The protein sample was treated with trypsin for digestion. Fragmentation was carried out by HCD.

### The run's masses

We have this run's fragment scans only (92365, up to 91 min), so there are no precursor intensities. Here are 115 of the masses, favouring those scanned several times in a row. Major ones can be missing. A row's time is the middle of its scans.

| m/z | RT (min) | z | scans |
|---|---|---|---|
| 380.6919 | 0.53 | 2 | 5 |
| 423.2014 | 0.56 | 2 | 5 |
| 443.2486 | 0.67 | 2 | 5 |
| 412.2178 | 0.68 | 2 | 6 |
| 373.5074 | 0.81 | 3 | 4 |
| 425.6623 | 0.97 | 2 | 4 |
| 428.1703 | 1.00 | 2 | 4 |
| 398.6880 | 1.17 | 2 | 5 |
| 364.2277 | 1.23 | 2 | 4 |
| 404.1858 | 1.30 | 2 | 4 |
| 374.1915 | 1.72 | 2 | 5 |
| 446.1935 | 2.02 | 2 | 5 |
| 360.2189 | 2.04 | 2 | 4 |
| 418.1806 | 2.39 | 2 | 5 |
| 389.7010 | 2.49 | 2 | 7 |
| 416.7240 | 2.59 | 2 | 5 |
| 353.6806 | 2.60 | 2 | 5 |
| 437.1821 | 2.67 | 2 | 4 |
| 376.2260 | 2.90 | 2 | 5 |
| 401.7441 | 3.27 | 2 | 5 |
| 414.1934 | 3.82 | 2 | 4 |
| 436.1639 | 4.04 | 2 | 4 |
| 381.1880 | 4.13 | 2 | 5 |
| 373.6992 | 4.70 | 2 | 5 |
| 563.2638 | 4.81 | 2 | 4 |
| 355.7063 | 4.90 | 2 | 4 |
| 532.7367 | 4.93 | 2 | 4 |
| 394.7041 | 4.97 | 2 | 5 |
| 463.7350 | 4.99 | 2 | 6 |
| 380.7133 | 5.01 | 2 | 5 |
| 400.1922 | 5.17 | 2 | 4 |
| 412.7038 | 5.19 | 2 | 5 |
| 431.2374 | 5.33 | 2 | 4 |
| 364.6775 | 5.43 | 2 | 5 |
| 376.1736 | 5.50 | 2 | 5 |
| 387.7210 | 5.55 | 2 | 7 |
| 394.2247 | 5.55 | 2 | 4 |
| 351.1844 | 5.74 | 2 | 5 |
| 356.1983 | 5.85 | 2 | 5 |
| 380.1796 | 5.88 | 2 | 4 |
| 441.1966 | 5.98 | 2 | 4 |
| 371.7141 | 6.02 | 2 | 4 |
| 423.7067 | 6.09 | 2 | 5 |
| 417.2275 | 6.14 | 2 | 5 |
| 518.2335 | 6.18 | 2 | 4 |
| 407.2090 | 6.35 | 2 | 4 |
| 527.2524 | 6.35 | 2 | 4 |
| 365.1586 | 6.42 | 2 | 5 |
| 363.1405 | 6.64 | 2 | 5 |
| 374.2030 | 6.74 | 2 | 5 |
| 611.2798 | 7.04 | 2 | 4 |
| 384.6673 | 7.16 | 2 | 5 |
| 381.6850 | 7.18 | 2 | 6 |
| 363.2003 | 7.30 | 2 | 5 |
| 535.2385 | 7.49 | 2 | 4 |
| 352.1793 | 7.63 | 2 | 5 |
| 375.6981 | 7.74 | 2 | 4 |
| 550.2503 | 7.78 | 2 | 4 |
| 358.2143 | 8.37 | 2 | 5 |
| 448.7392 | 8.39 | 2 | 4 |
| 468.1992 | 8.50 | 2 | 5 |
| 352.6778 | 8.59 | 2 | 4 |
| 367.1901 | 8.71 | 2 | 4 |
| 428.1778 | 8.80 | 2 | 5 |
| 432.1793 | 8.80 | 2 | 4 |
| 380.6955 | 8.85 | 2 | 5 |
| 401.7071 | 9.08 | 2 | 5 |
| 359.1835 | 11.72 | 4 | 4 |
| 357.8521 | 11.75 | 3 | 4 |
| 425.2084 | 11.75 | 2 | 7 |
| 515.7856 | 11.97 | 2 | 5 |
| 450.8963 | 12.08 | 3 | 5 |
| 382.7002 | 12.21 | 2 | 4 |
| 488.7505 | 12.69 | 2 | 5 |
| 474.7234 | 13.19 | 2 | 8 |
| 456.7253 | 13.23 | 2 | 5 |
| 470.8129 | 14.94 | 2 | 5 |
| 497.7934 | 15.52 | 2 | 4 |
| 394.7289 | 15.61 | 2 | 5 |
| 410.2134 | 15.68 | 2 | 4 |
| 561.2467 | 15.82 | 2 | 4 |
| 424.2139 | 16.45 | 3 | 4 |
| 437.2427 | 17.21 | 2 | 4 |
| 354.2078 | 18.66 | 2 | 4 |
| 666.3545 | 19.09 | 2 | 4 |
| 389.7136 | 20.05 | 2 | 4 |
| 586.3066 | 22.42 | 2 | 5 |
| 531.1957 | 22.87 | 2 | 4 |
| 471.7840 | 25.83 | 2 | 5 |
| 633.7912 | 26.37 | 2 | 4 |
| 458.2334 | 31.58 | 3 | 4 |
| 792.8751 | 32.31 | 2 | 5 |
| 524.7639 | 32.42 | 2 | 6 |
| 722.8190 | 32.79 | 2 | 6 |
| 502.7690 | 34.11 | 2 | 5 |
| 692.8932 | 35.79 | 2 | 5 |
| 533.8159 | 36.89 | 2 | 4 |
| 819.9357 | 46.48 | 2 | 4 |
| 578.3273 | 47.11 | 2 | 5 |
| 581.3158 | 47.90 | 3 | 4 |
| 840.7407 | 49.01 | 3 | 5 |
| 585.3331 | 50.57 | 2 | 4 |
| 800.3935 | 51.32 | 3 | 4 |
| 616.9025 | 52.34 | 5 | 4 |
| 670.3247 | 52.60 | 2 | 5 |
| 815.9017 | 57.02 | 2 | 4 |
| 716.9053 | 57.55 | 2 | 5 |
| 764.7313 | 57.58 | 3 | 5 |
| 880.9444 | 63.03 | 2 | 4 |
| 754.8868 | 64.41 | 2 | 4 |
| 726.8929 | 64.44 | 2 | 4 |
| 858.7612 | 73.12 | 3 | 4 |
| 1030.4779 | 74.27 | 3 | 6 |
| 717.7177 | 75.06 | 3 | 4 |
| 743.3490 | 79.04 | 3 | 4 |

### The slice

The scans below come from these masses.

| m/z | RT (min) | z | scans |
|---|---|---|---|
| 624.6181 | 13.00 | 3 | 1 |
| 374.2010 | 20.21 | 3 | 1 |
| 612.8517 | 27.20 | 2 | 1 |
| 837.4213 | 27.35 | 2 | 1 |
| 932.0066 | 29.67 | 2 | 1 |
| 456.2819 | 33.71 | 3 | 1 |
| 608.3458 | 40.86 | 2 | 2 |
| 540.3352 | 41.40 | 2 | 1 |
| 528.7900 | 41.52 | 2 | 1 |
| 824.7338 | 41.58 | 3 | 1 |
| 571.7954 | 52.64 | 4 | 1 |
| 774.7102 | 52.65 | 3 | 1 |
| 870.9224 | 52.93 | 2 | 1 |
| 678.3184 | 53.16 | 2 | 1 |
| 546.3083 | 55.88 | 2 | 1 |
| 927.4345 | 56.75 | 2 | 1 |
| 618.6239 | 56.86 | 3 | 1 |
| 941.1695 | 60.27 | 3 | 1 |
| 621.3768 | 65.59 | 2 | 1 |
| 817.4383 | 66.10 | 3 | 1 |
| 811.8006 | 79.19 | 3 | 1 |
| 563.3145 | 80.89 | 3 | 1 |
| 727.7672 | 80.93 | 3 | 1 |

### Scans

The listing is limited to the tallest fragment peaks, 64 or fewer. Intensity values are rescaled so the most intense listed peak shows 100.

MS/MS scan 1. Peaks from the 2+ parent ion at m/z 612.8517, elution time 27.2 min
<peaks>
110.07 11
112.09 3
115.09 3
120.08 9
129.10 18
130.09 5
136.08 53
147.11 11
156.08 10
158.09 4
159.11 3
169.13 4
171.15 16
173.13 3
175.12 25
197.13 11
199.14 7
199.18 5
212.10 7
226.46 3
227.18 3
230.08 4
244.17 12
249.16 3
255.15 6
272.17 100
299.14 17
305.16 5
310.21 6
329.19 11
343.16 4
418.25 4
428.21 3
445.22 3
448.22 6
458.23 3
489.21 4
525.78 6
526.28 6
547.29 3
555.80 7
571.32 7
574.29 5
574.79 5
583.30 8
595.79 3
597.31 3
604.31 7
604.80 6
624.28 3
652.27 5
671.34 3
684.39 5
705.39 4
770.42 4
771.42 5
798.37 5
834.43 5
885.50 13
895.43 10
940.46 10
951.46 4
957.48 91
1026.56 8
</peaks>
Candidate: VVNDILLSSKH
Reliability: 0.90
Alternative assignments: n/a
Identified fragments: a2 171.15; immonium H 110.07; y1 156.08; y9 1026.56; y5 571.32; b2 199.14; y6 684.39; y4 458.23; b4 428.21

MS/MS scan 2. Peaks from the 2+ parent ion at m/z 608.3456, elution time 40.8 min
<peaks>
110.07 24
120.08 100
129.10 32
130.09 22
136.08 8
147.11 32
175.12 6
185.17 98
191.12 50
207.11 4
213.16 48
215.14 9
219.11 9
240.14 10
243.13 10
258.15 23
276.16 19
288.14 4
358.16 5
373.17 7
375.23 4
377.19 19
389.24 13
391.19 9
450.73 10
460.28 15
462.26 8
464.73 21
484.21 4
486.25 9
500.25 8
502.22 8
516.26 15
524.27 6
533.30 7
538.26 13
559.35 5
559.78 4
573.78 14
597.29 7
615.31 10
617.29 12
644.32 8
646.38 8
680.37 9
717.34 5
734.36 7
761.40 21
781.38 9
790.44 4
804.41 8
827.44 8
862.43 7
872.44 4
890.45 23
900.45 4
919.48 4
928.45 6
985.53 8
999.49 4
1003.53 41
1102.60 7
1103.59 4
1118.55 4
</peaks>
Candidate: IVLEDSVAIEK
Reliability: 0.99
Alternative assignments: n/a
Identified fragments: a2 185.17; b2 213.16; y9 1003.53; y1-H2O 129.10; y1 147.11; y2-H2O 258.15; y8 890.45; y1-NH3 130.09; y7 761.40; y2 276.16; y4 460.28; y3 389.24; LE internal 243.13; LE-CO internal 215.14; y6 646.38; y10 1102.60; DSVA internal 373.17; LED internal 358.16; y5 559.35; y8-H2O 872.44

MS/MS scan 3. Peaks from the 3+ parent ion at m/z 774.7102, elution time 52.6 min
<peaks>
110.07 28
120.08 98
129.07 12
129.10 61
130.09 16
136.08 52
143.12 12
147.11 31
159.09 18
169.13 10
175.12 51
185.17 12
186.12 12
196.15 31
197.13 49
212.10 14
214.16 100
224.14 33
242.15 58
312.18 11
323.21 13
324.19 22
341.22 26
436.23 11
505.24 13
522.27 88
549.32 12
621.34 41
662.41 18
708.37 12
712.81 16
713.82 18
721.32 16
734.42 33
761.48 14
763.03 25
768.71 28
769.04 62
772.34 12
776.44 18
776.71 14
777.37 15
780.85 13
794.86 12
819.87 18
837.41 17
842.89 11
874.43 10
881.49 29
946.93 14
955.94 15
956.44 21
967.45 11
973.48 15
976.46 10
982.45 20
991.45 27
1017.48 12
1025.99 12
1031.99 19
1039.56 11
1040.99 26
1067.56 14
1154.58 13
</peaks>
Candidate: QLVASGKPDSFSGEFLVPSYR with a potassium ion in place of a proton (+37.956 Da) (unlocalised)
Reliability: 0.90
Alternative assignments: n/a
Identified fragments: a2 214.16; immonium F 120.08; y4 522.27; p-NH3+++ 769.04; b2 242.15; immonium Y 136.08; y1 175.12; VP internal 197.13; y5 621.34; b2-H2O 224.14; y6 734.42; y7 881.49; p-H2O+++ 768.71; y18++ 991.45; b3 341.22; y19++ 1040.99; b3-NH3 324.19; y17++ isotope 956.44; y18-H2O++ 982.45; y19-H2O++ 1031.99; y14++ 819.87; b14++ 721.32; b14-NH3++ 712.81; y17++ 955.94; y9 1067.56; y17-H2O++ 946.93; y4-NH3 505.24; b3-H2O 323.21; y10 1154.58; GK internal 186.12; b15++ 794.86; b16-NH3++ 842.89; VP-CO internal 169.13

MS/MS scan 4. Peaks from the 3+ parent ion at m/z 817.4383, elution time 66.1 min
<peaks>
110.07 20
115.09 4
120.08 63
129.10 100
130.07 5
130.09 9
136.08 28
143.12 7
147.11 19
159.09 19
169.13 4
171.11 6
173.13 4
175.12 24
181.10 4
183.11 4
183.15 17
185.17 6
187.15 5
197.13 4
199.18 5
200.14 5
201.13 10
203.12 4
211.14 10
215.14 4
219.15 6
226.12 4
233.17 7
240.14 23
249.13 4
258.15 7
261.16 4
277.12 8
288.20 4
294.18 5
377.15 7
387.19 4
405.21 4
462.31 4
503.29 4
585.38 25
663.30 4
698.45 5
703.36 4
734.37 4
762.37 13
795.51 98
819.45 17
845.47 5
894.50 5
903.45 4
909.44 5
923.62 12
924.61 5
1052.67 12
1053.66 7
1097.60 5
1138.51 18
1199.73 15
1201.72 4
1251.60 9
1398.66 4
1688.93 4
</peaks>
Candidate: not identified

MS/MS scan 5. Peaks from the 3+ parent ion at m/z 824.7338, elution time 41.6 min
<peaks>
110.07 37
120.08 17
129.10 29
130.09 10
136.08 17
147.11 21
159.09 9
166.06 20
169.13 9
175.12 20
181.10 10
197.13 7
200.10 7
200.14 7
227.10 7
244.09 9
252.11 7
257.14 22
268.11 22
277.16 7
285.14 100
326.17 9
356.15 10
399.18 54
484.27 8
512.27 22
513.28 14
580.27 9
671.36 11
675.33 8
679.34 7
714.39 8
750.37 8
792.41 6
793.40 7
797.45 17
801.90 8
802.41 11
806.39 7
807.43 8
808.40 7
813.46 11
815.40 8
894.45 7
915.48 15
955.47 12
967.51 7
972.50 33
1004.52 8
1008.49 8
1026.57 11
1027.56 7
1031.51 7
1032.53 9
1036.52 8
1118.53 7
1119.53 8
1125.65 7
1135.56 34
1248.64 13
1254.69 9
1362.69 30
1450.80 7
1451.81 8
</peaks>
Candidate: AGDSAPEELATATQVHGAYM[Oxidation]PIAR
Reliability: 0.60
Alternative assignments: n/a
Identified fragments: immonium H 110.07; y1 175.12; immonium Y 136.08; y15++ isotope 802.41; y9 isotope 1032.53; b3 244.09; y15++ 801.90; y8 894.45; y15-NH3++ 793.40; y9 1031.51

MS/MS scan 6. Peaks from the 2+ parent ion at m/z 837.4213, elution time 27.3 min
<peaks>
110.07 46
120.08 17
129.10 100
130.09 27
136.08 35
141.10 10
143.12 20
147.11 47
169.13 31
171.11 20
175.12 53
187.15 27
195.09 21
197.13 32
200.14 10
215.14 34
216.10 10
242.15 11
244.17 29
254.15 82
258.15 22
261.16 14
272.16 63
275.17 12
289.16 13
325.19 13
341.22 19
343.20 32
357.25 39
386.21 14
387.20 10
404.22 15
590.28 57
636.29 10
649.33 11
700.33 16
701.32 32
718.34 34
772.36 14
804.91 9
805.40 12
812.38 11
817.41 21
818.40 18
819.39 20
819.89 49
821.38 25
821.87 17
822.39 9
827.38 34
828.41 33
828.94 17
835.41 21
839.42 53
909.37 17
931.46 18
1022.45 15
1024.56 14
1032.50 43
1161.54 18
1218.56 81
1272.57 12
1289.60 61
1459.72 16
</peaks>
Candidate: LTGLAGETNVQGEEQK
Reliability: 0.99
Alternative assignments: n/a
Identified fragments: y1-H2O 129.10; b3-H2O 254.15; y11 1218.56; b3 272.16; y12 1289.60; y5 590.28; b9-H2O 839.42; y1 147.11; y9 1032.50; b2 215.14; y6 718.34; b2-H2O 197.13; y6-NH3 701.32; TGLA internal 343.20; a3 244.17; y1-NH3 130.09; a2 187.15; y2-NH3 258.15; y7 817.41; GL-CO internal 143.12; GL internal 171.11; y10 1161.54; y8 931.46; y6-H2O 700.33; y14 1459.72; y3 404.22; y3-H2O 386.21; y12-NH3 1272.57; y2 275.17; GLA internal 242.15; TN internal 216.10; y12-H2O++ 636.29

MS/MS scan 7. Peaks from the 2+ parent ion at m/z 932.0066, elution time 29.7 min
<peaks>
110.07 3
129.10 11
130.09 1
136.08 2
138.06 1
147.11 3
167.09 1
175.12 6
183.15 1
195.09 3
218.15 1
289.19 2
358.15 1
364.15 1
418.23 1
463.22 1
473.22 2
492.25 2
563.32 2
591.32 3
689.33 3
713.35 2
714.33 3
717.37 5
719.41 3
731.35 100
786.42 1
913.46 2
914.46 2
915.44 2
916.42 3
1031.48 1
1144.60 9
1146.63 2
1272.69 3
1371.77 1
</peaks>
Candidate: KYAEVKPALTNMVEAAK
Reliability: 0.90
Alternative assignments: n/a
Identified fragments: y1-H2O 129.10; y11 1144.60; b5 591.32; b6 719.41; y1 147.11; y12 1272.69; immonium Y 136.08; a5 563.32; b4 492.25; y4 418.23; y2 218.15; y13 1371.77; y1-NH3 130.09

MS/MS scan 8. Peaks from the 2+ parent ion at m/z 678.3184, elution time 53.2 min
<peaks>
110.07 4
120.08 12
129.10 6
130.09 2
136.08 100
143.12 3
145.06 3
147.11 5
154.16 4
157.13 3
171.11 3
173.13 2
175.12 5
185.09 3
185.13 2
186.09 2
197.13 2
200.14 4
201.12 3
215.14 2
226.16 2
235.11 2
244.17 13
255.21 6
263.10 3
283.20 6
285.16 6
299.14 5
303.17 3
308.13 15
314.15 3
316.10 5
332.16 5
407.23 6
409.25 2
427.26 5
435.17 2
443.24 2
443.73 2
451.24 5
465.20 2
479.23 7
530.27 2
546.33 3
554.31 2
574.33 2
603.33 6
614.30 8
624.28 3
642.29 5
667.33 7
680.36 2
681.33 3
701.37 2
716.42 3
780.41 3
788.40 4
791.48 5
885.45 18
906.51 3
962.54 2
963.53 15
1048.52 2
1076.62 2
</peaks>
Candidate: SGYYPSFFYPK
Reliability: 0.99
Alternative assignments: n/a
Identified fragments: immonium Y 136.08; y7 885.45; b3 308.13; y2 244.17; immonium F 120.08; PSFF internal 479.23; y1-H2O 129.10; y3 407.23; y1 147.11; PSF internal 332.16; PSFFY internal 642.29; y6 788.40; PS internal 185.09; b2 145.06; y1-NH3 130.09; y8 1048.52; SF internal 235.11; y2-H2O 226.16; y5 701.37

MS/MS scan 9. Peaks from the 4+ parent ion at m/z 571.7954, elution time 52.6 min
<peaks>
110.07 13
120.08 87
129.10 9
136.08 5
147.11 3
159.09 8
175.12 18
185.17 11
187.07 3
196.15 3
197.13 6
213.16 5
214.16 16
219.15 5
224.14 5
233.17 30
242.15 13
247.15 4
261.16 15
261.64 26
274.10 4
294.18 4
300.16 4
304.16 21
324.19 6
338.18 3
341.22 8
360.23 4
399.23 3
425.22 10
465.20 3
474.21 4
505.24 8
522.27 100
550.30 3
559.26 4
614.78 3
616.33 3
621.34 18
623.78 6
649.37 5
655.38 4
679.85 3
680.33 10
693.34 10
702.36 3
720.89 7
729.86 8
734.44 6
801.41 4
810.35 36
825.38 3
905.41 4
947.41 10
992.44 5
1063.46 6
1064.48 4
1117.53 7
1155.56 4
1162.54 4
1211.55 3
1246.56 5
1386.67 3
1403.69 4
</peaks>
Candidate: QLVASGKPESFSGDFLVPSYR
Reliability: 0.90
Alternative assignments: n/a
Identified fragments: y4 522.27; immonium F 120.08; FL-CO internal 233.17; y4++ 261.64; y1 175.12; y5 621.34; a2 214.16; FL internal 261.16; b2 242.15; LV-CO internal 185.17; y3 425.22; b14-H2O++ 693.34; y4-NH3 505.24; b3 341.22; VP internal 197.13; b3-NH3 324.19; b2-H2O 224.14; LV internal 213.16; immonium Y 136.08; b14 1403.69; FLV internal 360.23; b12++ 616.33; b14-NH3 1386.67; y2 338.18

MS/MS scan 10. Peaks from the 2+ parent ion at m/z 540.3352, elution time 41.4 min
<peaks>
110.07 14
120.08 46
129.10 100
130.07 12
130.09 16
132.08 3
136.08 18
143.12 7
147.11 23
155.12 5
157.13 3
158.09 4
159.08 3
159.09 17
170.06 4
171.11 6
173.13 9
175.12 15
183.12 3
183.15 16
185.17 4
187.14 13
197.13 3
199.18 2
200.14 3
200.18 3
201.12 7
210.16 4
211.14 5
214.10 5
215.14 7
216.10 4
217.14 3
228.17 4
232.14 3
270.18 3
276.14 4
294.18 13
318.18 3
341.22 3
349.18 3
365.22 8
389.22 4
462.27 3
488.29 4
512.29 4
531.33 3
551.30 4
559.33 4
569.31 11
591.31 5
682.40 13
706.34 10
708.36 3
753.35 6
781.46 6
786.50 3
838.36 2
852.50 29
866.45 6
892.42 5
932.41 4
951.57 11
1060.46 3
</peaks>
Candidate: KVAVLGFAFK
Reliability: 0.99
Alternative assignments: n/a
Identified fragments: y1-H2O 129.10; immonium F 120.08; y8 852.50; y1 147.11; y1-NH3 130.09; y2 294.18; y6 682.40; y9 951.57; y5 569.31; y3 365.22; y7 781.46; b2-NH3 211.14; b2 228.17; b2-H2O 210.16; GFA internal 276.14; y4 512.29; a2 200.18; p-H2O++ 531.33; LGF internal 318.18; AVLG internal 341.22; VAV internal 270.18; b8 786.50

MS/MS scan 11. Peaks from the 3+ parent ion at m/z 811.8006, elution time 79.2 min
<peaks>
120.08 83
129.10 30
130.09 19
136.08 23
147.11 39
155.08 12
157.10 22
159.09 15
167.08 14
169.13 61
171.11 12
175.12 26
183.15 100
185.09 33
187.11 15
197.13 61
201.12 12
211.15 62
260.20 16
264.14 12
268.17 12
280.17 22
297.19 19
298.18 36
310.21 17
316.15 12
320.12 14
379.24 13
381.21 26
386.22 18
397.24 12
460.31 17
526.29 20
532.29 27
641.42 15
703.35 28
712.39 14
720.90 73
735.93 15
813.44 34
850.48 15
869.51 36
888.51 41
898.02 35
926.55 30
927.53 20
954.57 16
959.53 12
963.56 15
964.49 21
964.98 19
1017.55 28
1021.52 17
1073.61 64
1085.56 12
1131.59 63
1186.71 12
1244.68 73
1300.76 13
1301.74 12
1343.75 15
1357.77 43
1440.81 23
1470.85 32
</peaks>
Candidate: PLSVELGPGILGNIFDGIQRPLK
Reliability: 0.99
Alternative assignments: n/a
Identified fragments: a2 183.15; immonium F 120.08; y9 1073.61; b2 211.15; y12 1357.77; y1 147.11; b3 298.18; y16++ 869.51; y17++ 898.02; y13 1470.85; y1-H2O 129.10; y8 926.55; b3-H2O 280.17; b5 526.29; y1-NH3 130.09; y18++ 954.57; y2 260.20; b14-NH3 1343.75; SV internal 187.11; y5 641.42; b9 850.48; b10 963.56; y13++ 735.93; FDG internal 320.12; b4-H2O 379.24; y11 1300.76; y10 1186.71; GP internal 155.08; SVE internal 316.15; LS internal 201.12; b4 397.24; LGP internal 268.17; LG internal 171.11

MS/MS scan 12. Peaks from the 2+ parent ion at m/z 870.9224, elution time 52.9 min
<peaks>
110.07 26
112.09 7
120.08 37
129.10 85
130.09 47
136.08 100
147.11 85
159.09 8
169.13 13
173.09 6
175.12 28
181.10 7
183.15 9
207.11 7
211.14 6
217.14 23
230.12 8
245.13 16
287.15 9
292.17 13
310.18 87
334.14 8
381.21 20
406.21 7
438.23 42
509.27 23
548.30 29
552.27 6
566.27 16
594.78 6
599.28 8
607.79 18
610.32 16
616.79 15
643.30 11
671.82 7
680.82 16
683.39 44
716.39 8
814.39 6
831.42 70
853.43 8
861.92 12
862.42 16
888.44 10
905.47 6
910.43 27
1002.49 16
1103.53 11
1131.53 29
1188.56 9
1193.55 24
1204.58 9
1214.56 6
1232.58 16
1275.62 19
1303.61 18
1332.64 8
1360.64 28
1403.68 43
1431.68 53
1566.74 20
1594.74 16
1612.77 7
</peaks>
Candidate: LMFRPADGNETAGAYK
Reliability: 0.99
Alternative assignments: n/a
Identified fragments: immonium Y 136.08; y2 310.18; y1 147.11; y1-H2O 129.10; b7 831.42; b14 1431.68; y1-NH3 130.09; a14 1403.68; y4 438.23; immonium F 120.08; b10 1131.53; b4 548.30; b13 1360.64; y9 910.43; y12 1193.55; y5 509.27; a2 217.14; a15 1566.74; y3 381.21; a12 1275.62; b11-H2O++ 607.79; b12 1303.61; b10++ 566.27; b2 245.13; b15 1594.74; p-NH3++ 862.42; b11 1232.58; b13++ 680.82; b9 1002.49; y6 610.32; b11++ 616.79; y2-H2O 292.17; p-H2O++ 861.92; a10 1103.53; b12-H2O++ 643.30; b8 888.44; a11 1204.58; a13 1332.64; TAG internal 230.12; b6 716.39; immonium R-NH3 112.09; b13-H2O++ 671.82; y15++ 814.39; TA internal 173.09; b11-H2O 1214.56

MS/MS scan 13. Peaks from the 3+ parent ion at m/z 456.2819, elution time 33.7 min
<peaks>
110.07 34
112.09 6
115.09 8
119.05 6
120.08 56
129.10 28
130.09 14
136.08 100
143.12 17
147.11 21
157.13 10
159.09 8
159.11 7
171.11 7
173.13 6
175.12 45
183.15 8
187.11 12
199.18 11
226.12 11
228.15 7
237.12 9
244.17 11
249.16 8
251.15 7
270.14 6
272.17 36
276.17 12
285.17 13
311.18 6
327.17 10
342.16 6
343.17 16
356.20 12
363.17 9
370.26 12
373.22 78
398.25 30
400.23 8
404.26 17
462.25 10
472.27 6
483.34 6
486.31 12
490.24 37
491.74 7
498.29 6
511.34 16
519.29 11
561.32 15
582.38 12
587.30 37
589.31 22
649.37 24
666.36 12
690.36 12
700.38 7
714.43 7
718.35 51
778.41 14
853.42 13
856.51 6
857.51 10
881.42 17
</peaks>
Candidate: RQLIAAGFHLLK
Reliability: 0.99
Alternative assignments: n/a
Identified fragments: immonium F 120.08; immonium H 110.07; b3 398.25; y1-H2O 129.10; y1 147.11; b4 511.34; y1-NH3 130.09; b2 285.17; a3 370.26; b5 582.38; b8 857.51; y6 714.43; y8 856.51; GFH internal 342.16; immonium R-NH3 112.09; a4 483.34

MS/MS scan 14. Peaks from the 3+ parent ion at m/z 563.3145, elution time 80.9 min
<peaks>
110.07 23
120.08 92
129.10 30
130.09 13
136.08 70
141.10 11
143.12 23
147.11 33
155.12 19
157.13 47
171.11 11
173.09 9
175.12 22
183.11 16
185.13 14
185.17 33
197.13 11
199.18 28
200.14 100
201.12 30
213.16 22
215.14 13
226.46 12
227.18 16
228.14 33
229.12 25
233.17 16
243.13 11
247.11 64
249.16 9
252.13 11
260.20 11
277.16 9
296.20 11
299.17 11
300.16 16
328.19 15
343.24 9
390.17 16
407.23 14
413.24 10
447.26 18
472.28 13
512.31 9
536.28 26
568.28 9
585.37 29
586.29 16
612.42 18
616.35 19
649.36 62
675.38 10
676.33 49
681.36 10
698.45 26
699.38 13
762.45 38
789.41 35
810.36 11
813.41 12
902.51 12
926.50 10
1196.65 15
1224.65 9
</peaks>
Candidate: NIAETGLNLLLEM[Oxidation]LK
Reliability: 0.99
Alternative assignments: n/a
Identified fragments: a2 200.14; y5 649.36; y6 762.45; b2 228.14; y1 147.11; y1-H2O 129.10; y5-CH4SO 585.37; y4 536.28; y6-CH4SO 698.45; b6 586.29; LEM[Oxidation] internal 390.17; y3 407.23; b7 699.38; y1-NH3 130.09; y4-CH4SO 472.28; b8 813.41; b3 299.17; y2 260.20; b9 926.50; b7-H2O 681.36; b6-H2O 568.28

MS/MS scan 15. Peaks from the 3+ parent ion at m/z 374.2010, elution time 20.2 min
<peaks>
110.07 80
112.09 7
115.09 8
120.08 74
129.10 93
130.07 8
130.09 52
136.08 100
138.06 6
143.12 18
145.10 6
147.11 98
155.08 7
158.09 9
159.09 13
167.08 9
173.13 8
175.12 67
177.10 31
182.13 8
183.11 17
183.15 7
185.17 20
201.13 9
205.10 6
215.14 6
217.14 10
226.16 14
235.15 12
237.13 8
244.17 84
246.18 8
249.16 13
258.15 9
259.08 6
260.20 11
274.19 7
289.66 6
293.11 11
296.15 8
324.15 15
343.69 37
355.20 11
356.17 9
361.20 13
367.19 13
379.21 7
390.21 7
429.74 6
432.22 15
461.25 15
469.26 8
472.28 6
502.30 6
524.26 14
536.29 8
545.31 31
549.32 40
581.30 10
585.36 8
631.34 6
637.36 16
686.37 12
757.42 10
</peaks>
Candidate: VYTAHGGIFR
Reliability: 0.99
Alternative assignments: n/a
Identified fragments: immonium Y 136.08; immonium H 110.07; immonium F 120.08; y1 175.12; y5 549.32; y6++ 343.69; y6 686.37; a2 235.15; y7 757.42; y1-NH3 158.09; y7++ 379.21; immonium R-NH3 112.09; y8++ 429.74

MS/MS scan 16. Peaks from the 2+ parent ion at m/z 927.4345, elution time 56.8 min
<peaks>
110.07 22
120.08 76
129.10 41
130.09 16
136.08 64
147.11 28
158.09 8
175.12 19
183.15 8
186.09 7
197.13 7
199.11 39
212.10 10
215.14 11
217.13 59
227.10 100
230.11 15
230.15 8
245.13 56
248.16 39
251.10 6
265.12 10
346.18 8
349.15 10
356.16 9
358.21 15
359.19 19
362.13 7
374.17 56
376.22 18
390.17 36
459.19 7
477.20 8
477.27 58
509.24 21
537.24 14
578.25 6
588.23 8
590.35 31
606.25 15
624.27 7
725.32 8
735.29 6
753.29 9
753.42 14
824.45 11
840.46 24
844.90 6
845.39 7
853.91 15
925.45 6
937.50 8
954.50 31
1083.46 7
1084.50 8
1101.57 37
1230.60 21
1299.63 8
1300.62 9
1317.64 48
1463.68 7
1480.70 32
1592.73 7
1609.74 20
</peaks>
Candidate: FPEYSEFNSYLTQTK
Reliability: 0.99
Alternative assignments: n/a
Identified fragments: PE internal 227.10; immonium F 120.08; immonium Y 136.08; a2 217.13; y4 477.27; b2 245.13; b3 374.17; y11 1317.64; y1-H2O 129.10; y2 248.16; PE-CO internal 199.11; y9 1101.57; PEY internal 390.17; y12 1480.70; y5 590.35; y8 954.50; y1 147.11; y7 840.46; y10 1230.60; a4 509.24; y13 1609.74; y3-NH3 359.19; y3 376.22; y1-NH3 130.09; PEYSE internal 606.25; y3-H2O 358.21; TQ internal 230.11; y14++ 853.91; b4 537.24; y6 753.42; LT internal 215.14; FNS internal 349.15; TQ-H2O internal 212.10; b3-H2O 356.16; y11-NH3 1300.62; PEYS internal 477.20; y11-H2O 1299.63; y2-H2O 230.15; a3 346.18; y14-NH3++ 845.39; b9-H2O 1083.46; y13-NH3 1592.73; b5 624.27; LT-H2O internal 197.13; y12-NH3 1463.68; YS internal 251.10; y14-H2O++ 844.90

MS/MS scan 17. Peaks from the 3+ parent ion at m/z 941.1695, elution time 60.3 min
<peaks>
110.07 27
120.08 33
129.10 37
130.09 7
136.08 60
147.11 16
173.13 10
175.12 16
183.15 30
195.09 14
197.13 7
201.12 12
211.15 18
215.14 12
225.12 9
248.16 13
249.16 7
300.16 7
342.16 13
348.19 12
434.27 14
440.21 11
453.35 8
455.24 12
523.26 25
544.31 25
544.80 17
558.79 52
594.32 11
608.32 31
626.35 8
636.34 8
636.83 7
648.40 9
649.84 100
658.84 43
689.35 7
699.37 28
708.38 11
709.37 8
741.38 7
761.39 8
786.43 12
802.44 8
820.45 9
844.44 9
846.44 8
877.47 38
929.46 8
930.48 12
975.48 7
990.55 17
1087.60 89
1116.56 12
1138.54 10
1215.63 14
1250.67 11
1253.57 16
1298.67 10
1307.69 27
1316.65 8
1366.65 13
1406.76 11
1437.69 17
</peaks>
Candidate: FGHLPHLQDAVTVVGYPLGGDTISVTK
Reliability: 0.99
Alternative assignments: n/a
Identified fragments: b12-H2O++ 649.84; y11 1087.60; immonium Y 136.08; b10++ 558.79; b12++ 658.84; y9 877.47; y1-H2O 129.10; immonium F 120.08; b11++ 608.32; LP-CO internal 183.15; b13-H2O++ 699.37; immonium H 110.07; y13 1307.69; b9++ 523.26; y11++ 544.31; LP internal 211.15; y10 990.55; y1 147.11; y4 434.27; b11 1215.63; GH internal 195.09; b3 342.16; y2 248.16; b4 455.24; TI internal 215.14; b10 1116.56; b15++ 786.43; VT internal 201.12; y12 1250.67; b13++ 708.38; PLGGD internal 440.21; y14 1406.76; VT-CO internal 173.13; b12-H2O 1298.67; y6 648.40; y8 820.45; b7 802.44; y1-NH3 130.09; b6 689.35; TI-H2O internal 197.13

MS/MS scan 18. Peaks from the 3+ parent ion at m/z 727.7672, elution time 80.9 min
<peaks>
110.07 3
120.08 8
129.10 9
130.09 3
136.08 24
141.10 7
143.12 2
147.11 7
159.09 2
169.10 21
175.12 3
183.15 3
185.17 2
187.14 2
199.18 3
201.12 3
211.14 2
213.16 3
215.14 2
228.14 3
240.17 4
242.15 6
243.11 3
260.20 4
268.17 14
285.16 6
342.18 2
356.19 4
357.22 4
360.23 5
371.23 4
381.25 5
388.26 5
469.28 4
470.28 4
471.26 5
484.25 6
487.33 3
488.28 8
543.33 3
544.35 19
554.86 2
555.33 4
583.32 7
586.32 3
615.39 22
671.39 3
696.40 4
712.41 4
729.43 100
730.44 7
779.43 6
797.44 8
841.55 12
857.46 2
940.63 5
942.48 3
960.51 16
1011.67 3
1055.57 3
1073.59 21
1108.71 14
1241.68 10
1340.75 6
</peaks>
Candidate: KLDPLETYIPAVLLAGVQIK
Reliability: 0.99
Alternative assignments: n/a
Identified fragments: immonium Y 136.08; y6 615.39; b9 1073.59; PA internal 169.10; y5 544.35; b8 960.51; PAV internal 268.17; y11 1108.71; y8 841.55; b11 1241.68; y1-H2O 129.10; b7 797.44; PA-CO internal 141.10; y1 147.11; GVQ internal 285.16; QI internal 242.15; b7-H2O 779.43; b12 1340.75; IPAV internal 381.25; y9 940.63; y3 388.26; y2 260.20; AGVQ internal 356.19; b3 357.22; b6 696.40; y3-NH3 371.23; y1-NH3 130.09; VQ internal 228.14; y4 487.33; b9-H2O 1055.57; VL internal 213.16; PL-CO internal 183.15; PL internal 211.14; VL-CO internal 185.17; y11++ 554.86

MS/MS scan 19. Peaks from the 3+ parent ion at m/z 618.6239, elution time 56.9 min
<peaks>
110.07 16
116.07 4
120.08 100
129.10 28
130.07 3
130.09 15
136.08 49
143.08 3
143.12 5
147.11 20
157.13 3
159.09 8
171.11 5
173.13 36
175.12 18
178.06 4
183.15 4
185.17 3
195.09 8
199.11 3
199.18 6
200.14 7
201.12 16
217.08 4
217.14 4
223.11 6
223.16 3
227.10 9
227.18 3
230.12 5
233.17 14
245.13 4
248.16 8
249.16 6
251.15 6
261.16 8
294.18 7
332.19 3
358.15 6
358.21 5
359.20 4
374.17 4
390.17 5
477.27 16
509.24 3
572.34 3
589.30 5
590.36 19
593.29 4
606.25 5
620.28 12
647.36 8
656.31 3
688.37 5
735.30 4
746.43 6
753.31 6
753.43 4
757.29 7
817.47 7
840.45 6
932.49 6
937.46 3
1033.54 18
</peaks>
The same neutral mass as scan 16, at another charge and at about the same time. Shared peaks include that scan's b2, b3, y1, y2, y4, y5 and y7.
Candidate: FPEYSEFNSYLTQTK
Reliability: 0.99
Alternative assignments: n/a
Identified fragments: immonium F 120.08; immonium Y 136.08; y1-H2O 129.10; y1 147.11; y5 590.36; y4 477.27; y1-NH3 130.09; PE internal 227.10; y2 248.16; y7 840.45; b6 753.31; PEY internal 390.17; TQ internal 230.12; y3-H2O 358.21; PEYSE internal 606.25; SE internal 217.08; b2 245.13; b3 374.17; y3-NH3 359.20; a2 217.14; y2-NH3++ 116.07; b6-H2O 735.30; y5-H2O 572.34; PE-CO internal 199.11; y8-NH3 937.46

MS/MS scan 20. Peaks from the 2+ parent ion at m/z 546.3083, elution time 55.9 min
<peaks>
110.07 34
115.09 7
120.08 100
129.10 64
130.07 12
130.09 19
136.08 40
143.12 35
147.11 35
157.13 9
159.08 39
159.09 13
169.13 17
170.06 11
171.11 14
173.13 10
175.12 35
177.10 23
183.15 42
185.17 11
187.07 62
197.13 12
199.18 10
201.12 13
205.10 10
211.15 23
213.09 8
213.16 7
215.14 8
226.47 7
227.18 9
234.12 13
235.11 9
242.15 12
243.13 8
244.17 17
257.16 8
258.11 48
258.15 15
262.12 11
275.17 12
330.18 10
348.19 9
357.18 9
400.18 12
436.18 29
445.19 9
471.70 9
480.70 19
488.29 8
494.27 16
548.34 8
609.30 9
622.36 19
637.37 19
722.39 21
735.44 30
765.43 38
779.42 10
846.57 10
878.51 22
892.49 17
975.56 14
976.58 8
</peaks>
Candidate: DAAVISFLQK
Reliability: 0.95
Alternative assignments: DAAVLSFIQK, probability 0.05
Identified fragments (first sequence): immonium F 120.08; y1-H2O 129.10; b2 187.07; b3 258.11; a2 159.08; y1 147.11; y6 735.44; y5 622.36; y1-NH3 130.09; y2-NH3 258.15; AAV internal 242.15; y2 275.17; ISF-H2O internal 330.18; ISF internal 348.19; b4 357.18; y9 976.58; y2-H2O 257.16

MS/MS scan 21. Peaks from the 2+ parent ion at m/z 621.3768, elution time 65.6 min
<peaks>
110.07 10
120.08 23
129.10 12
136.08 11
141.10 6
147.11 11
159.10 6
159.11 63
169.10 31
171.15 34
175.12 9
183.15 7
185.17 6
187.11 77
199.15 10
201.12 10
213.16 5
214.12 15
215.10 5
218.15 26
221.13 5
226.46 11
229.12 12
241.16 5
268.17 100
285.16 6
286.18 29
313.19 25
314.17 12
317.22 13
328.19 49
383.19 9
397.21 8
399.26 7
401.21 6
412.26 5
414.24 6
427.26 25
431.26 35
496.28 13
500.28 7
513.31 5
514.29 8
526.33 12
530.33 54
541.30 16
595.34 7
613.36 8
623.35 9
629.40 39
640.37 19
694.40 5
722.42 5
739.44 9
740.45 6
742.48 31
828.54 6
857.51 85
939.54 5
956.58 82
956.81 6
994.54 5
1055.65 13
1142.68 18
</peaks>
Candidate: VSVVDLVVNVAK
Reliability: 0.99
Alternative assignments: n/a
Identified fragments: b3-H2O 268.17; y8 857.51; y9 956.58; b2 187.11; a2 159.11; y5 530.33; VDL internal 328.19; y6 629.40; y4 431.26; VV-CO internal 171.15; y7 742.48; b2-H2O 169.10; b3 286.18; y2 218.15; VVDL internal 427.26; VVN internal 313.19; y11 1142.68; VN internal 214.12; y3 317.22; y10 1055.65; y1-H2O 129.10; VVD internal 314.17; DL internal 229.12; y1 147.11; VV internal 199.15; y2-NH3 201.12; b6 613.36; b5 500.28; SVVD internal 401.21; LV-CO internal 185.17; NVA internal 285.16; LV internal 213.16; VD internal 215.10; y5-NH3 513.31; VVNV internal 412.26

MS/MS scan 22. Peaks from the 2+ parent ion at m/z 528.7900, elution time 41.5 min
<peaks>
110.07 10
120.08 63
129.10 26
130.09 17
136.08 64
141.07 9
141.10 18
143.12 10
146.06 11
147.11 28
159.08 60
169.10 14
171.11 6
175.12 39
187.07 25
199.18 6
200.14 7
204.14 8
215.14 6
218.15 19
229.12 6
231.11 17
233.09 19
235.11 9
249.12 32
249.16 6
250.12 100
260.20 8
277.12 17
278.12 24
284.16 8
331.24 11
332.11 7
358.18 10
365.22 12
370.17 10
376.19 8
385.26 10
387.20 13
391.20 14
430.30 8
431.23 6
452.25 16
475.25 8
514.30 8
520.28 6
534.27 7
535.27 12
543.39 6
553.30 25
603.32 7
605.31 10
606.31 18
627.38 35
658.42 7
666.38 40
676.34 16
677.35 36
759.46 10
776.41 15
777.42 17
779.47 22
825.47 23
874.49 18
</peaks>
Candidate: NYILTSFAK
Reliability: 0.99
Alternative assignments: n/a
Identified fragments: a2 250.12; immonium Y 136.08; immonium F 120.08; y6 666.38; y1 147.11; y1-H2O 129.10; y5 553.30; b2 278.12; y7 779.47; y2 218.15; y1-NH3 130.09; y4 452.25; b3 391.20; y3 365.22; y2-H2O 200.14; p-NH3++ 520.28

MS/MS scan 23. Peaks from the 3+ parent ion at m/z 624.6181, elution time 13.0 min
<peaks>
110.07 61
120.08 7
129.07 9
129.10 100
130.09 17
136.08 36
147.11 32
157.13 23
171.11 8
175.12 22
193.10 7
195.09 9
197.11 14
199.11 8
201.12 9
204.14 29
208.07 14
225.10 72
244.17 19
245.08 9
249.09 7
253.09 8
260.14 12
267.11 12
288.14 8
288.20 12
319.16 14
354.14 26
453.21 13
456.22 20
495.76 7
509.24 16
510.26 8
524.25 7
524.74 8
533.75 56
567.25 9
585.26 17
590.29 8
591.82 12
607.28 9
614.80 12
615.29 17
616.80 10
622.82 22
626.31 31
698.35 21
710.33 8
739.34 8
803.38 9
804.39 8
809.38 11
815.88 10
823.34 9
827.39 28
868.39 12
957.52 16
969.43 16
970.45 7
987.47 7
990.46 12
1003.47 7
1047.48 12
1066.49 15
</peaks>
Candidate: SHEVKDEGYEIEHDGK
Reliability: 0.99
Alternative assignments: n/a
Identified fragments: y1-H2O 129.10; b2 225.10; immonium H 110.07; immonium Y 136.08; y1 147.11; y2 204.14; y7 827.39; b3 354.14; y6 698.35; y4 456.22; y1-NH3 130.09; y5 585.26; EIEH internal 509.24; y3 319.16; a2 197.11; b4 453.21; y9 1047.48; HE internal 267.11; y8 990.46; y7-H2O 809.38; y14-NH3++ 815.88; y5-H2O 567.25; DE internal 245.08; HD internal 253.09; y12++ 710.33; y9++ 524.25

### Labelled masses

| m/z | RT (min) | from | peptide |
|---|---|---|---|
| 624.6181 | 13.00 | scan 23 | SHEVKDEGYEIEHDGK |
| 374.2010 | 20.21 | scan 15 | VYTAHGGIFR |
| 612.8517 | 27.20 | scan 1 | VVNDILLSSKH |
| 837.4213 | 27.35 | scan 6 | LTGLAGETNVQGEEQK |
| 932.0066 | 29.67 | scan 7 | KYAEVKPALTNMVEAAK |
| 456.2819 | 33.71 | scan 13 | RQLIAAGFHLLK |
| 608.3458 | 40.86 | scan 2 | IVLEDSVAIEK |
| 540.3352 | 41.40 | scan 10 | KVAVLGFAFK |
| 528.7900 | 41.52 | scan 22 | NYILTSFAK |
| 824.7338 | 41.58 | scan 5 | AGDSAPEELATATQVHGAYM[Oxidation]PIAR (uncertain) |
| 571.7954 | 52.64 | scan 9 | QLVASGKPESFSGDFLVPSYR |
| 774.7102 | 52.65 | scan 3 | QLVASGKPDSFSGEFLVPSYR with a potassium ion in place of a proton (+37.956 Da); the site is not settled |
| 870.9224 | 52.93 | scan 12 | LMFRPADGNETAGAYK |
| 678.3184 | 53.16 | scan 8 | SGYYPSFFYPK |
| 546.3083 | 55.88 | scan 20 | DAAVISFLQK |
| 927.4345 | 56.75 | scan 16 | FPEYSEFNSYLTQTK |
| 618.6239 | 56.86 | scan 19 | FPEYSEFNSYLTQTK |
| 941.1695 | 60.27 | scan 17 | FGHLPHLQDAVTVVGYPLGGDTISVTK |
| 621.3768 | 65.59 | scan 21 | VSVVDLVVNVAK |
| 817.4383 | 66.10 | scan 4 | unlabelled |
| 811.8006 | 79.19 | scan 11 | PLSVELGPGILGNIFDGIQRPLK |
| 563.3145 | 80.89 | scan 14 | NIAETGLNLLLEM[Oxidation]LK |
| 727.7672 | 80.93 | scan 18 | KLDPLETYIPAVLLAGVQIK |